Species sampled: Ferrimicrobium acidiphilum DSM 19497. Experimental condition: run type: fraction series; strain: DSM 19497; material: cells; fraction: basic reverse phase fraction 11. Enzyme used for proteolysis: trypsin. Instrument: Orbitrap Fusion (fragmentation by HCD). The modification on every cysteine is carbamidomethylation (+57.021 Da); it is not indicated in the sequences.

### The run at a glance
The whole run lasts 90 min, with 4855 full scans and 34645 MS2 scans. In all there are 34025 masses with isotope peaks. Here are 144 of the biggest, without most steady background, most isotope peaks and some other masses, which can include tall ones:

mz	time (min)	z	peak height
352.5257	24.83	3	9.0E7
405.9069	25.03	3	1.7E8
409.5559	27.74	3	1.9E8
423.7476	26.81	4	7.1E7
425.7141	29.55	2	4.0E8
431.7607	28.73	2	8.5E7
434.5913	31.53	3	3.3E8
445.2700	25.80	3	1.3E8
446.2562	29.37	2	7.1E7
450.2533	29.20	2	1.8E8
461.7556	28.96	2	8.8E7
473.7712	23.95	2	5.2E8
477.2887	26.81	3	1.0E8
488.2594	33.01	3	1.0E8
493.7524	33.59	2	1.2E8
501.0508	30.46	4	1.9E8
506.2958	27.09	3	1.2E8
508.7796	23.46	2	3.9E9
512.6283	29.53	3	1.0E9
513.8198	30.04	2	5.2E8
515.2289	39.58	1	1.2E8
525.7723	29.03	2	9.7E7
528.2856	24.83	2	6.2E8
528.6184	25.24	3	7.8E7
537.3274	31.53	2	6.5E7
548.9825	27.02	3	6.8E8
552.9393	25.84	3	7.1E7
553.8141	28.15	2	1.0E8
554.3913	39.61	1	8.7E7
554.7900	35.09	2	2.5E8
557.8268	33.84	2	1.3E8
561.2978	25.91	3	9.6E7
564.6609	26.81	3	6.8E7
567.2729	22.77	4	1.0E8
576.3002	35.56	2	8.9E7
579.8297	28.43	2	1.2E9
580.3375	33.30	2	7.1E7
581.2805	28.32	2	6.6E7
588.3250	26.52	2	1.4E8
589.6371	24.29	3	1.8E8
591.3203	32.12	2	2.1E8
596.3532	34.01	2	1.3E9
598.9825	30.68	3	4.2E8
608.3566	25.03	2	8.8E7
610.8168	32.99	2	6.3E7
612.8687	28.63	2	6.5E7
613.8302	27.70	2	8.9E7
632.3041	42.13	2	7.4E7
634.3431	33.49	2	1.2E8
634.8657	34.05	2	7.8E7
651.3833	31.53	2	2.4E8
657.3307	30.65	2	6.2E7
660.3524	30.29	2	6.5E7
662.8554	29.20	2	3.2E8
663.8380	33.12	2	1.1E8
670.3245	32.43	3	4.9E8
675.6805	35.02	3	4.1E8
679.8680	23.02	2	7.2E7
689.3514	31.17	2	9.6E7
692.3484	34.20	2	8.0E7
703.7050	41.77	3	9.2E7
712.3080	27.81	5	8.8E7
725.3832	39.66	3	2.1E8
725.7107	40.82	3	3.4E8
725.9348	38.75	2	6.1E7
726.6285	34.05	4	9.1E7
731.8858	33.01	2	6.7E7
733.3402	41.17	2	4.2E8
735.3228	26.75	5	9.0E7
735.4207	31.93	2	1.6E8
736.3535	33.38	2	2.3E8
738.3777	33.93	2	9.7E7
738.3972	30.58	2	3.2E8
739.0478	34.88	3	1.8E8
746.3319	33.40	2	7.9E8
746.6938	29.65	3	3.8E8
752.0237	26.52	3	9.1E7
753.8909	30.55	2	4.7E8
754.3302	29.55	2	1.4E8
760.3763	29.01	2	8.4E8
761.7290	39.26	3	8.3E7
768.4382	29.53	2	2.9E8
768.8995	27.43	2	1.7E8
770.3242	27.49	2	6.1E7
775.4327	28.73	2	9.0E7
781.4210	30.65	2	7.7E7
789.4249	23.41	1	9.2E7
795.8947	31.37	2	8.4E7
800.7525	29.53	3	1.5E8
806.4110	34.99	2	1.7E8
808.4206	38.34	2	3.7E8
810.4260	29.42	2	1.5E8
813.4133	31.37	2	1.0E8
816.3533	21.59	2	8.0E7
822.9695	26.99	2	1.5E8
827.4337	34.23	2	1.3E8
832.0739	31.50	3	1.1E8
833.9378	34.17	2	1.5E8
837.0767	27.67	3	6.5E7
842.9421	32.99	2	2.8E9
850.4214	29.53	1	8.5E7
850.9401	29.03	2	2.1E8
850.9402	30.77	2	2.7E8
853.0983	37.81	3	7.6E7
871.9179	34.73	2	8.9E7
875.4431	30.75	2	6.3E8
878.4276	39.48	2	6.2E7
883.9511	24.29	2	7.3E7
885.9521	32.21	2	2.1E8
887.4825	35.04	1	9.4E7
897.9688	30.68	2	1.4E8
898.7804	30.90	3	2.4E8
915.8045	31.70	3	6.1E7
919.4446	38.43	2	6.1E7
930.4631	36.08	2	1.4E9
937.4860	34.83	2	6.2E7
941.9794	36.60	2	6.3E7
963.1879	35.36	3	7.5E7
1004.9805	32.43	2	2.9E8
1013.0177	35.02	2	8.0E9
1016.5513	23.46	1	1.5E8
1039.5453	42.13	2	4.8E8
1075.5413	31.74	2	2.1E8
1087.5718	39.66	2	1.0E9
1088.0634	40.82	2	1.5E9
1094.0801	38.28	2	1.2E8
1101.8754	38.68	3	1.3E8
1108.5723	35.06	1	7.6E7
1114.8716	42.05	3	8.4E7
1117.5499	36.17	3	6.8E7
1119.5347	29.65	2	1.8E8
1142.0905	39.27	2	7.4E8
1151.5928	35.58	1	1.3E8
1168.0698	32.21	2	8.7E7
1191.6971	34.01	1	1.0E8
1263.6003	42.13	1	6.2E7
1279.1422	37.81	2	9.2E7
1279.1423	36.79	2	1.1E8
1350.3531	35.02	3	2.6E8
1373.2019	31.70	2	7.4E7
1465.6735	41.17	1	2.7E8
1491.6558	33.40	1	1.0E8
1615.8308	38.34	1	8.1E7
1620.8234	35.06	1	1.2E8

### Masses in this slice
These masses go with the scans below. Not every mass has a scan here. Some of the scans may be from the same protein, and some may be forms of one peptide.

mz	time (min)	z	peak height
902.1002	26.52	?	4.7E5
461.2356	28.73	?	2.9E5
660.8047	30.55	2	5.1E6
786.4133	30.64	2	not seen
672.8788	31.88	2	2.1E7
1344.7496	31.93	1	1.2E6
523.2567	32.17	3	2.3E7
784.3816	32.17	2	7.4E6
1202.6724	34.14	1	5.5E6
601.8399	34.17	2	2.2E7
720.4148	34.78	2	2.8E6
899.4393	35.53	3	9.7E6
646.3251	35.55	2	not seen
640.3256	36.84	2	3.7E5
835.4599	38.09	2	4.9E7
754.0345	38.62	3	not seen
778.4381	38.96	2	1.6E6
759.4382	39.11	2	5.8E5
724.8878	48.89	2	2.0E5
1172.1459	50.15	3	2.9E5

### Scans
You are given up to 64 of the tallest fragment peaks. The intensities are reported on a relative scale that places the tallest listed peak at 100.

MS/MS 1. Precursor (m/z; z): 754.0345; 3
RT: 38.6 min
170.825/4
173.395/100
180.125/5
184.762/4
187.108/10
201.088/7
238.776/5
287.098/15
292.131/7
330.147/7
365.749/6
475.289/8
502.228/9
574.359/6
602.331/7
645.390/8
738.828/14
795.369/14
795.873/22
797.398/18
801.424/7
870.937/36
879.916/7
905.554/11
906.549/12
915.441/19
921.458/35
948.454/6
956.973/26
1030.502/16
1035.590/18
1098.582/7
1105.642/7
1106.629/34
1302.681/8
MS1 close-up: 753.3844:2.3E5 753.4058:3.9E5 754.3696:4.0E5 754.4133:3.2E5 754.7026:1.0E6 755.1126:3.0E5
Suggested sequence: EAFATFGSELDKYAQAQLDR
Conf.: 0.90
Alternatives: none in contention
From: ATP synthase subunit alpha (atpA, A0A0D8FX63)
Labelled peaks: 201.088 = b2; 292.131 = FGS internal; 330.147 = b3-H2O; 502.228 = b5-H2O; 602.331 = y5; 797.398 = y14++; 801.424 = y7; 870.937 = y15++; 921.458 = y16++; 948.454 = y17-NH3++; 956.973 = y17++; 1030.502 = y18++; 1302.681 = y11-H2O

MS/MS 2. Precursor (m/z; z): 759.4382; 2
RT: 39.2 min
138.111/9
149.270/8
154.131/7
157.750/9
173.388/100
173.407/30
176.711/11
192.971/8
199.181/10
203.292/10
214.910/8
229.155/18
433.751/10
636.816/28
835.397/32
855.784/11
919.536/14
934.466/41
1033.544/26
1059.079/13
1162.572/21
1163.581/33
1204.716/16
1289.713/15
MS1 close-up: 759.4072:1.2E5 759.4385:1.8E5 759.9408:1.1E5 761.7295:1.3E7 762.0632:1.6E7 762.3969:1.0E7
Suggested sequence: VVDPLGRPIDGLGPI
Conf.: 0.55
Alternatives: none in contention
From: ATP synthase subunit alpha (atpA, A0A0D8FX63), if the peptide is right
Labelled peaks: 229.155 = y2; 919.536 = y9-H2O; 1204.716 = y12; 1289.713 = b13

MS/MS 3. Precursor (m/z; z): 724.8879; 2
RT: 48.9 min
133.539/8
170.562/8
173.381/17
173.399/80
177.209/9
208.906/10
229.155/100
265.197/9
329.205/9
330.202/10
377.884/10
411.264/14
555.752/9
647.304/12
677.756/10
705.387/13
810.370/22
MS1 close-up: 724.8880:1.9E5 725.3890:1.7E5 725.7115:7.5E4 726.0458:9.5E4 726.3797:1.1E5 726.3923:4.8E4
Suggested sequence: AFEADLYPVLTPL
Conf.: 0.90
Alternatives: none in contention
From: Polyphosphate kinase (ppk, A0A0D8FYC9)
Labelled peaks: 229.155 = y2; 330.202 = y3; 647.304 = b6; 810.370 = b7

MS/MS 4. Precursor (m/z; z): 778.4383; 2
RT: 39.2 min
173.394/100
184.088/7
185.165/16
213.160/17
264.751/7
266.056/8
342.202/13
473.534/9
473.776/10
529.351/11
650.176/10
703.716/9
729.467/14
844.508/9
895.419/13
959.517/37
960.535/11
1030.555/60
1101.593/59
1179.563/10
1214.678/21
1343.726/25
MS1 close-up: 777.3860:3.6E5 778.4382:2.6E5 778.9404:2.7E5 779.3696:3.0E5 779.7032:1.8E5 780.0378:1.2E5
Suggested sequence: VLELAADDSLGILAR
Conf.: 0.99
Alternatives: none in contention
From: Polyphosphate kinase (ppk, A0A0D8FYC9)
Labelled peaks: 185.165 = a2; 213.160 = b2; 342.202 = b3; 529.351 = y5; 729.467 = y7; 959.517 = y9; 1030.555 = y10; 1101.593 = y11; 1214.678 = y12; 1343.726 = y13

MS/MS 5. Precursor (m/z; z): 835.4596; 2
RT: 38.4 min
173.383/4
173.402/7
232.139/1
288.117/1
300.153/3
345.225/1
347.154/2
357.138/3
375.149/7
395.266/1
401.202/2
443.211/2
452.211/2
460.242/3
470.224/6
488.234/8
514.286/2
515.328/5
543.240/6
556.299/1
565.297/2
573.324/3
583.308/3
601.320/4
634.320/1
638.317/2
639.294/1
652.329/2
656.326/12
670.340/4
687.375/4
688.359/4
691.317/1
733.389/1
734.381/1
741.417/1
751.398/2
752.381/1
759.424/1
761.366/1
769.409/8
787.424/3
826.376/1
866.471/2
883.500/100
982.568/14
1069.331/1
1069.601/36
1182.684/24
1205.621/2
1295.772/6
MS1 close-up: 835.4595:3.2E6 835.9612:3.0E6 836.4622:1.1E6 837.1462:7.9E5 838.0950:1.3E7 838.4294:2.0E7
Suggested sequence: STGEILSVPVGDGLLGR
Conf.: 0.99
Alternatives: none in contention
From: ATP synthase subunit alpha (atpA, A0A0D8FX63)
Labelled peaks: 232.139 = y2; 288.117 = TGE internal; 300.153 = GEI internal; 345.225 = y3; 347.154 = a4; 357.138 = b4-H2O; 375.149 = b4; 401.202 = TGEI internal; 460.242 = a5; 470.224 = b5-H2O; 488.234 = b5; 515.328 = y5; 573.324 = a6; 583.308 = b6-H2O; 601.320 = b6; 670.340 = b7-H2O; 687.375 = y7; 688.359 = b7; 741.417 = y15++; 759.424 = a8; 769.409 = b8-H2O; 787.424 = b8; 866.471 = b9-H2O; 883.500 = y9; 982.568 = y10; 1069.601 = y11; 1182.684 = y12; 1295.772 = y13

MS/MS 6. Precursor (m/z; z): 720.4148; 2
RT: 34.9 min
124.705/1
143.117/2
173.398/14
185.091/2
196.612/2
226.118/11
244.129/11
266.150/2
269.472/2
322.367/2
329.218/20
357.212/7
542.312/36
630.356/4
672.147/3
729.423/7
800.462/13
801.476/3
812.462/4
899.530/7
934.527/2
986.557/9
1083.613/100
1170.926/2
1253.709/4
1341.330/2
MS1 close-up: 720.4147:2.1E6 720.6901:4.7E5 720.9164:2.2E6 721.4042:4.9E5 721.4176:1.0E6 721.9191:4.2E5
Suggested sequence: VSGLPSVAVNEVLR
Conf.: 0.99
Alternatives: none in contention
From: ATP synthase subunit alpha (atpA, A0A0D8FX63)
Labelled peaks: 185.091 = PS internal; 226.118 = b3-H2O; 244.129 = b3; 329.218 = a4; 357.212 = b4; 542.312 = y10++; 630.356 = y5; 729.423 = y6; 800.462 = y7; 899.530 = y8; 986.557 = y9; 1083.613 = y10; 1253.709 = y12

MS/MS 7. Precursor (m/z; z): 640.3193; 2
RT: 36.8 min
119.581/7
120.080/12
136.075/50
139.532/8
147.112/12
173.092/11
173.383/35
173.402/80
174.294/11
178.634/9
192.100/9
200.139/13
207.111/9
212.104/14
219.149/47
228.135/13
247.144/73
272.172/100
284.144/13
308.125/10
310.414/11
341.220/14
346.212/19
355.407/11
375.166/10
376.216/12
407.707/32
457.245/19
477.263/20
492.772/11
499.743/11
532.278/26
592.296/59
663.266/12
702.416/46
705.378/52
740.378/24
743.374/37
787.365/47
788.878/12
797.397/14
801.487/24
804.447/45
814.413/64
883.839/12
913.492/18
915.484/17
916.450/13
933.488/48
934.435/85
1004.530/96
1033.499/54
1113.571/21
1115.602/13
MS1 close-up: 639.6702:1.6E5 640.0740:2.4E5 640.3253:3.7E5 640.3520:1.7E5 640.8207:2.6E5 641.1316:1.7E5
Suggested sequence: VFVFGDLDDPR
Conf.: 0.90
Alternatives: none in contention
From: Polyphosphate kinase (ppk, A0A0D8FYC9)
Labelled peaks: 120.080 = imm. F; 219.149 = a2; 247.144 = b2; 272.172 = y2; 346.212 = b3; 787.365 = y7; 934.435 = y8; 1033.499 = y9

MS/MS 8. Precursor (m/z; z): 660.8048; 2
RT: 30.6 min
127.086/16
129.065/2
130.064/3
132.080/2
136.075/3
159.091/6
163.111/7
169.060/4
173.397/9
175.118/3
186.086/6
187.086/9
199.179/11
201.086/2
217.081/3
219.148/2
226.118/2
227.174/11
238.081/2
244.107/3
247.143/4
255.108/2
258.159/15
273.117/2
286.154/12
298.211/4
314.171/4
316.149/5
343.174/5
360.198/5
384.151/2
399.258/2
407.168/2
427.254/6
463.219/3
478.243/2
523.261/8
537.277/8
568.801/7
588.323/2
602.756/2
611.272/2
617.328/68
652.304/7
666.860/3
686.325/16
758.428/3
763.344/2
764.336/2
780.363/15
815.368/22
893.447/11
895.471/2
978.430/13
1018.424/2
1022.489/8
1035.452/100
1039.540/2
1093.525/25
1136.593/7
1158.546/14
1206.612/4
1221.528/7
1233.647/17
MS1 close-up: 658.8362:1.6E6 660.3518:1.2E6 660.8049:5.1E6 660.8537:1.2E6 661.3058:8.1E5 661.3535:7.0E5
Suggested sequence: VWGYEYYGGAR
Conf.: 0.99
Alternatives: none in contention
From: Transcriptional regulatory protein SrrA (srrA, A0A0D8FUJ0)
Labelled peaks: 129.065 = GA internal; 136.075 = imm. Y; 159.091 = imm. W; 175.118 = y1; 186.086 = GGA internal; 244.107 = WG internal; 258.159 = a2; 286.154 = b2; 343.174 = b3; 360.198 = y4; 384.151 = YYG internal; 407.168 = WGY internal; 523.261 = y5; 602.756 = y10-NH3++; 611.272 = y10++; 686.325 = y6; 815.368 = y7; 978.430 = y8; 1018.424 = b8; 1035.452 = y9; 1221.528 = y10
Further peaks fit a co-eluting peptide: ILAEIQDGSFAR/2 at m/z 660.35, with 227.174 = b2; 298.211 = b3; 427.254 = b4; 537.277 = y5; 652.304 = y6; 780.363 = y7; 893.447 = y8; 1022.489 = y9; 1093.525 = y10; 1206.612 = y11

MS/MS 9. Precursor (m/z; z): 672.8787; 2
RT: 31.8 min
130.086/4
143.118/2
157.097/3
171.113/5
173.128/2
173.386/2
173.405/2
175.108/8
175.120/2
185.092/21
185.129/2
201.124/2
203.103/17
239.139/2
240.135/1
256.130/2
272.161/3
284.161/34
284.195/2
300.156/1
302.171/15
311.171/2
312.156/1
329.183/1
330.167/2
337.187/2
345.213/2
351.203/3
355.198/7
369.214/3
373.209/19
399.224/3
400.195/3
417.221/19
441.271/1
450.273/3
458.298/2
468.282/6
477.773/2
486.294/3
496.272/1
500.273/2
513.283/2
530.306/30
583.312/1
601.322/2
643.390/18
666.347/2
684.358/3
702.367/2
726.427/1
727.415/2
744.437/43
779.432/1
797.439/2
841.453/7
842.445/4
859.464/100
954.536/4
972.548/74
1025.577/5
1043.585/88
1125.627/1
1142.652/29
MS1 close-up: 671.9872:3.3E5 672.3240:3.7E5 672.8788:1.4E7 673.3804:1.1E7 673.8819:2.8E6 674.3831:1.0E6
Suggested sequence: TTVALDTIINQR
Conf.: 0.99
Alternatives: none in contention
From: ATP synthase subunit alpha (atpA, A0A0D8FX63)
Labelled peaks: 143.118 = VA-CO internal; 171.113 = VA internal; 173.128 = TV-CO internal; 175.108 = a2; 175.120 = y1; 185.092 = b2-H2O; 185.129 = AL internal; 201.124 = TV internal; 203.103 = b2; 272.161 = TVA internal; 284.161 = b3-H2O; 284.195 = VAL internal; 300.156 = ALD internal; 302.171 = b3; 312.156 = LDT-H2O internal; 330.167 = LDT internal; 345.213 = a4; 355.198 = b4-H2O; 373.209 = b4; 399.224 = VALD internal; 400.195 = y3-NH3; 417.221 = y3; 458.298 = a5; 468.282 = b5-H2O; 477.773 = y8-H2O++; 486.294 = b5; 513.283 = y4-NH3; 530.306 = y4; 583.312 = b6-H2O; 601.322 = b6; 643.390 = y5; 684.358 = b7-H2O; 702.367 = b7; 726.427 = y6-H2O; 727.415 = y6-NH3; 744.437 = y6; 797.439 = b8-H2O; 841.453 = y7-H2O; 842.445 = y7-NH3; 859.464 = y7; 954.536 = y8-H2O; 972.548 = y8; 1025.577 = y9-H2O; 1043.585 = y9; 1125.627 = y10-NH3; 1142.652 = y10

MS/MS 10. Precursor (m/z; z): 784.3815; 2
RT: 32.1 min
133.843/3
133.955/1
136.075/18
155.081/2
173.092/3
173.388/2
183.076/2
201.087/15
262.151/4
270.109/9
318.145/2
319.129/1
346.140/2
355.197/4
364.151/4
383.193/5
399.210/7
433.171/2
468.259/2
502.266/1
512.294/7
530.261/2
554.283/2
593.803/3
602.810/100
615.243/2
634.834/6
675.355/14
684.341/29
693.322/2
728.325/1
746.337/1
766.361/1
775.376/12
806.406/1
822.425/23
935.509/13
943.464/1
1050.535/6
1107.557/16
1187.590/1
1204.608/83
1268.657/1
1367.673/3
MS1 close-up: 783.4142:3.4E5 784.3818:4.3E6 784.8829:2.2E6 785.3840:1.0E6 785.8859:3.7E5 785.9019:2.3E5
Suggested sequence: EAYPGDIFYLHSR
Conf.: 0.99
Alternatives: none in contention
From: ATP synthase subunit alpha (atpA, A0A0D8FX63)
Labelled peaks: 136.075 = imm. Y; 155.081 = PG internal; 173.092 = a2; 183.076 = b2-H2O; 201.087 = b2; 262.151 = y2; 270.109 = PGD internal; 318.145 = YPG internal; 346.140 = b3-H2O; 364.151 = b3; 383.193 = PGDI internal; 399.210 = y3; 433.171 = YPGD internal; 468.259 = y7++; 512.294 = y4; 530.261 = PGDIF internal; 554.283 = y9++; 593.803 = y10-H2O++; 602.810 = y10++; 615.243 = b6-H2O; 675.355 = y5; 684.341 = y11++; 693.322 = PGDIFY internal; 728.325 = b7-H2O; 746.337 = b7; 775.376 = parent-H2O++; 822.425 = y6; 935.509 = y7; 1050.535 = y8; 1107.557 = y9; 1187.590 = y10-NH3; 1204.608 = y10; 1367.673 = y11

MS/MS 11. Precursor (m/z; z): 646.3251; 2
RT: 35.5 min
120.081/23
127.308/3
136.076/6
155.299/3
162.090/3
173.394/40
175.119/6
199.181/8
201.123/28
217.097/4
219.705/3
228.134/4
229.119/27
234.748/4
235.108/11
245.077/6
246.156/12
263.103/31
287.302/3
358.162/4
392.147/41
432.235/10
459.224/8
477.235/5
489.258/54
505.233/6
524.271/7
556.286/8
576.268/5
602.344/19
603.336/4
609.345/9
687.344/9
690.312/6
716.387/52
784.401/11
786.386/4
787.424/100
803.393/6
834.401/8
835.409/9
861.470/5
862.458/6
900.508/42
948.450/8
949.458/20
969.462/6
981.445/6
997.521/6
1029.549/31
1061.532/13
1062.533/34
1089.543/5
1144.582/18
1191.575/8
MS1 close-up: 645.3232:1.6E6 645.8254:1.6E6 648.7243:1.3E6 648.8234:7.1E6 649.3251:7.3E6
Suggested sequence: FDELANIGWAR
Conf.: 0.99
Alternatives: none in contention
From: Polyphosphate kinase (ppk, A0A0D8FYC9)
Labelled peaks: 120.081 = imm. F; 175.119 = y1; 228.134 = NI internal; 235.108 = a2; 245.077 = DE internal; 246.156 = y2; 263.103 = b2; 358.162 = DEL internal; 392.147 = b3; 432.235 = y3; 477.235 = a4; 489.258 = y4; 505.233 = b4; 576.268 = b5; 602.344 = y5; 690.312 = b6; 716.387 = y6; 787.424 = y7; 803.393 = b7; 900.508 = y8; 1029.549 = y9; 1144.582 = y10

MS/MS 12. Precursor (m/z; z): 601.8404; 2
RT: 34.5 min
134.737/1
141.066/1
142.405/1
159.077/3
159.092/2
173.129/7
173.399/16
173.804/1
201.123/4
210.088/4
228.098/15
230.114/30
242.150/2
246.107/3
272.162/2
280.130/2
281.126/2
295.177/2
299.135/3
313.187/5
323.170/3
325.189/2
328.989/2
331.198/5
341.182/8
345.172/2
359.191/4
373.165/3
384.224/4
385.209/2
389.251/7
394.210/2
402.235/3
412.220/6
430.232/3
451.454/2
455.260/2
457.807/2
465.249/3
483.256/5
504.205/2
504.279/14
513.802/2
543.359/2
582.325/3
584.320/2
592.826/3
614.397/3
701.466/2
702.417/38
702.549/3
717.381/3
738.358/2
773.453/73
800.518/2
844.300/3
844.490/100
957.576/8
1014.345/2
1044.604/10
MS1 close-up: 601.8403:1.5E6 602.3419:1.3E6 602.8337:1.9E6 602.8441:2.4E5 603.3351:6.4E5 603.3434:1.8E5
Suggested sequence: GTSIAAVVDTLR
Conf.: 0.99
Alternatives: none in contention
From: ATP synthase subunit alpha (atpA, A0A0D8FX63)
Labelled peaks: 141.066 = b2-H2O; 159.077 = b2; 173.129 = SI-CO internal; 201.123 = SI internal; 228.098 = b3-H2O; 242.150 = AAV internal; 246.107 = b3; 272.162 = SIA internal; 331.198 = a4; 341.182 = b4-H2O; 359.191 = b4; 385.209 = AVVD internal; 389.251 = y3; 402.235 = a5; 412.220 = b5-H2O; 430.232 = b5; 483.256 = b6-H2O; 504.279 = y4; 513.802 = y10-H2O++; 582.325 = b7-H2O; 702.417 = y6; 773.453 = y7; 844.490 = y8; 957.576 = y9; 1044.604 = y10

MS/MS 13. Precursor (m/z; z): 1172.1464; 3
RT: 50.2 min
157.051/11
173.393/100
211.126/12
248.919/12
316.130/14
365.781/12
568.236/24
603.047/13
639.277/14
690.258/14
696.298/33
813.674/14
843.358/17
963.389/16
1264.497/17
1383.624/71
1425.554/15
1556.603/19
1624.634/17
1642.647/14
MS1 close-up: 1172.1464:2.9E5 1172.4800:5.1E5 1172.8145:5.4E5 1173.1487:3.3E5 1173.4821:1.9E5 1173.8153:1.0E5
Suggested sequence: no confident match

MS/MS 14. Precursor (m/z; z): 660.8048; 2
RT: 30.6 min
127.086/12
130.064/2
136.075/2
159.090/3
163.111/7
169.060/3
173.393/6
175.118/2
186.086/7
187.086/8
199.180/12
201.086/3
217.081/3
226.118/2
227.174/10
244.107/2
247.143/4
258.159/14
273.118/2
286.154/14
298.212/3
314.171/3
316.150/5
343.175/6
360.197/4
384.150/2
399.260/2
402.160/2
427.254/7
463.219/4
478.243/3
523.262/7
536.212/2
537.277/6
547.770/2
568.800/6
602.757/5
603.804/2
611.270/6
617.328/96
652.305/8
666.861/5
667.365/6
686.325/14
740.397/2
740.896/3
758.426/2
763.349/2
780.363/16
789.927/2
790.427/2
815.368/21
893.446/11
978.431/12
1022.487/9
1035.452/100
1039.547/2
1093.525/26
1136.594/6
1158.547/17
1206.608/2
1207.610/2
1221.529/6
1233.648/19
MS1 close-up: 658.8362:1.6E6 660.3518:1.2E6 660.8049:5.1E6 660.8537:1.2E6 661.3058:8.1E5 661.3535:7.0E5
The same precursor as scan 8 and at about the same time. Recurring here: that scan's y4, y5, y6, y7, y8, y9, y10 and y10++.
Suggested sequence: VWGYEYYGGAR
Conf.: 0.99
Alternatives: none in contention
From: Transcriptional regulatory protein SrrA (srrA, A0A0D8FUJ0)
Labelled peaks: 136.075 = imm. Y; 159.090 = imm. W; 175.118 = y1; 186.086 = GGA internal; 258.159 = a2; 286.154 = b2; 343.175 = b3; 360.197 = y4; 523.262 = y5; 536.212 = WGYE internal; 602.757 = y10-NH3++; 611.270 = y10++; 686.325 = y6; 815.368 = y7; 978.431 = y8; 1035.452 = y9; 1221.529 = y10
Further peaks fit a co-eluting peptide: ILAEIQDGSFAR/2 at m/z 660.35, with 227.174 = b2; 298.212 = b3; 427.254 = b4; 537.277 = y5; 652.305 = y6; 780.363 = y7; 893.446 = y8; 1022.487 = y9; 1093.525 = y10; 1206.608 = y11

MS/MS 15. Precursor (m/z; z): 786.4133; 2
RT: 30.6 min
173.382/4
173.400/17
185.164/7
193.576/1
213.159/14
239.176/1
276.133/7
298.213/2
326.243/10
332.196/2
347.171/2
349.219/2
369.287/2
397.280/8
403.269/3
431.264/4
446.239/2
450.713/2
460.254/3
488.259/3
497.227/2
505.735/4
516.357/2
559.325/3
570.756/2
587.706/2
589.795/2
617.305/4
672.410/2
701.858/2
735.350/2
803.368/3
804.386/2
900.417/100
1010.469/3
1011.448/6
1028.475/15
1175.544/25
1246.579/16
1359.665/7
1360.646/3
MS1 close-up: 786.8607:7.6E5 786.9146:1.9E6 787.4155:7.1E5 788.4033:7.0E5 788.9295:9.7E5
Suggested sequence: VILAFQPGEEGAGGAR
Conf.: 0.99
Alternatives: none in contention
From: Putative hydrolase YxeP (yxeP, A0A0D8FXT0)
Labelled peaks: 185.164 = a2; 213.159 = b2; 276.133 = FQ internal; 298.213 = ILA internal; 326.243 = b3; 332.196 = LAF internal; 347.171 = AFQ internal; 369.287 = a4; 397.280 = b4; 450.713 = y10++; 460.254 = LAFQ internal; 488.259 = y6; 505.735 = y11-H2O++; 617.305 = y7; 672.410 = b6; 803.368 = y9; 900.417 = y10; 1010.469 = y11-H2O; 1011.448 = y11-NH3; 1028.475 = y11; 1175.544 = y12; 1246.579 = y13; 1359.665 = y14

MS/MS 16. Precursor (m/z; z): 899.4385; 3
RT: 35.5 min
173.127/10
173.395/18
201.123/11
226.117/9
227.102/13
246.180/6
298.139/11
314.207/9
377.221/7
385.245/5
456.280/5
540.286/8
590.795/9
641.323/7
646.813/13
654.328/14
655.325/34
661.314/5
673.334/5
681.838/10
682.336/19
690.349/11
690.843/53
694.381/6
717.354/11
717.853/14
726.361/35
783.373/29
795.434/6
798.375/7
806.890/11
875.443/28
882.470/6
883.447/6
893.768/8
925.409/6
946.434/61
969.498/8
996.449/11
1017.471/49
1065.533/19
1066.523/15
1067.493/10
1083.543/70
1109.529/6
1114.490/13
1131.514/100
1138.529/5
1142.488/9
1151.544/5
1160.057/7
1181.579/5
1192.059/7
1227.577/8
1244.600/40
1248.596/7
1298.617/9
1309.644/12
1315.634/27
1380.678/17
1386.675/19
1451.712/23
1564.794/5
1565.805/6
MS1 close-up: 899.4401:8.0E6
Suggested sequence: no peptide assigned

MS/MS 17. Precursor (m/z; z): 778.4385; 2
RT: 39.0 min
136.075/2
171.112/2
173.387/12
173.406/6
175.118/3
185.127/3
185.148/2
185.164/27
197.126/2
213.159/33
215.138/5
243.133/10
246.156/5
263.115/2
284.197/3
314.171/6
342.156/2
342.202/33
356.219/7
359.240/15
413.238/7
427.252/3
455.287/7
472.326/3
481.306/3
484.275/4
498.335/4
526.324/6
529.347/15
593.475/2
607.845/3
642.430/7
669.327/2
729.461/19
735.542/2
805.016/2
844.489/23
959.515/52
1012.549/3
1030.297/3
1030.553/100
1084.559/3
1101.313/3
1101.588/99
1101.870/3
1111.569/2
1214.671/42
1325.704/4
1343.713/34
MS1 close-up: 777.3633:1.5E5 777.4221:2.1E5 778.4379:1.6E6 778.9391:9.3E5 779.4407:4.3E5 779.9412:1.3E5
Same precursor as scan 4 and at about the same time. Recurring here: scan 4's b3, y5, y7, y9, y10, y11, y12 and y13.
Suggested sequence: VLELAADDSLGILAR
Conf.: 0.99
Alternatives: none in contention
From: Polyphosphate kinase (ppk, A0A0D8FYC9)
Labelled peaks: 171.112 = LG internal; 175.118 = y1; 185.127 = LA internal; 185.164 = a2; 213.159 = b2; 215.138 = LE-CO internal; 243.133 = LE internal; 246.156 = y2; 284.197 = LGI internal; 314.171 = ELA internal; 342.202 = b3; 356.219 = LEL internal; 359.240 = y3; 427.252 = LELA internal; 455.287 = b4; 472.326 = y4; 526.324 = b5; 529.347 = y5; 607.845 = y12++; 642.430 = y6; 729.461 = y7; 844.489 = y8; 959.515 = y9; 1012.549 = y10-H2O; 1030.553 = y10; 1084.559 = b11; 1101.588 = y11; 1214.671 = y12; 1325.704 = y13-H2O; 1343.713 = y13

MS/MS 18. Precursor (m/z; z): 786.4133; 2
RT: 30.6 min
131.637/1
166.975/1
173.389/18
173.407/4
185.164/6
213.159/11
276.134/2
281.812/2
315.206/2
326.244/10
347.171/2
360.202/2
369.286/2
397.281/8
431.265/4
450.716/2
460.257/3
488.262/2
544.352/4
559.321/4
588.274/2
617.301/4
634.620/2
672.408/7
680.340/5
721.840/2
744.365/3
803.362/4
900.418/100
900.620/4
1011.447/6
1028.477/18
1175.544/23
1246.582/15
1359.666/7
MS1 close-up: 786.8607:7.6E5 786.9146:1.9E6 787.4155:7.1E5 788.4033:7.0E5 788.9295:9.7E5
Same precursor as scan 15 and at about the same time. Shared peaks include that scan's y7, y9, y10, y10++, y11, y12, y13 and y14.
Suggested sequence: VILAFQPGEEGAGGAR
Conf.: 0.99
Alternatives: none in contention
From: Putative hydrolase YxeP (yxeP, A0A0D8FXT0)
Labelled peaks: 185.164 = a2; 213.159 = b2; 276.134 = FQ internal; 326.244 = b3; 347.171 = AFQ internal; 360.202 = y4; 369.286 = a4; 397.281 = b4; 450.716 = y10++; 460.257 = LAFQ internal; 488.262 = y6; 544.352 = b5; 588.274 = y12++; 617.301 = y7; 672.408 = b6; 680.340 = y14++; 803.362 = y9; 900.418 = y10; 1011.447 = y11-NH3; 1028.477 = y11; 1175.544 = y12; 1246.582 = y13; 1359.666 = y14

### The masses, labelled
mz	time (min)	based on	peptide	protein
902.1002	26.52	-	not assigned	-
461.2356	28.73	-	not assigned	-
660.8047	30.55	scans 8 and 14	VWGYEYYGGAR	srrA
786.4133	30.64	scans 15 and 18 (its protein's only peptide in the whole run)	VILAFQPGEEGAGGAR	yxeP (rests on one peptide)
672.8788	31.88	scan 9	TTVALDTIINQR	atpA
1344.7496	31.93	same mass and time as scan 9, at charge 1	TTVALDTIINQR	atpA
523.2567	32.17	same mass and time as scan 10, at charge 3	EAYPGDIFYLHSR	atpA
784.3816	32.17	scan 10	EAYPGDIFYLHSR	atpA
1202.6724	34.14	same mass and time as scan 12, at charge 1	GTSIAAVVDTLR	atpA
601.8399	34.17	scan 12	GTSIAAVVDTLR	atpA
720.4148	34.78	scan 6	VSGLPSVAVNEVLR	atpA
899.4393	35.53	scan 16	not assigned	-
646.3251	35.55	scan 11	FDELANIGWAR	ppk
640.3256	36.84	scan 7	VFVFGDLDDPR	ppk
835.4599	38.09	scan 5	STGEILSVPVGDGLLGR	atpA
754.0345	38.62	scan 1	EAFATFGSELDKYAQAQLDR	atpA
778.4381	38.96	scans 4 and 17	VLELAADDSLGILAR	ppk
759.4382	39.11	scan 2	VVDPLGRPIDGLGPI (uncertain)	atpA, if the peptide is right
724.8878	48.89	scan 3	AFEADLYPVLTPL	ppk
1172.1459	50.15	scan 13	not assigned	-

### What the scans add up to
- Scans 1, 5, 6, 9, 10 and 12: 6 peptides of ATP synthase subunit alpha (atpA, A0A0D8FX63). These scans cover residues 45-58, 94-110, 180-191, 206-217, 288-300 and 397-416 of its 508 residues. Scan 2 may belong here too.
- Scans 3, 4, 7, 11 and 17: 4 peptides of Polyphosphate kinase (ppk, A0A0D8FYC9). These scans cover residues 37-51, 145-157, 418-428 and 604-614 of its 698 residues.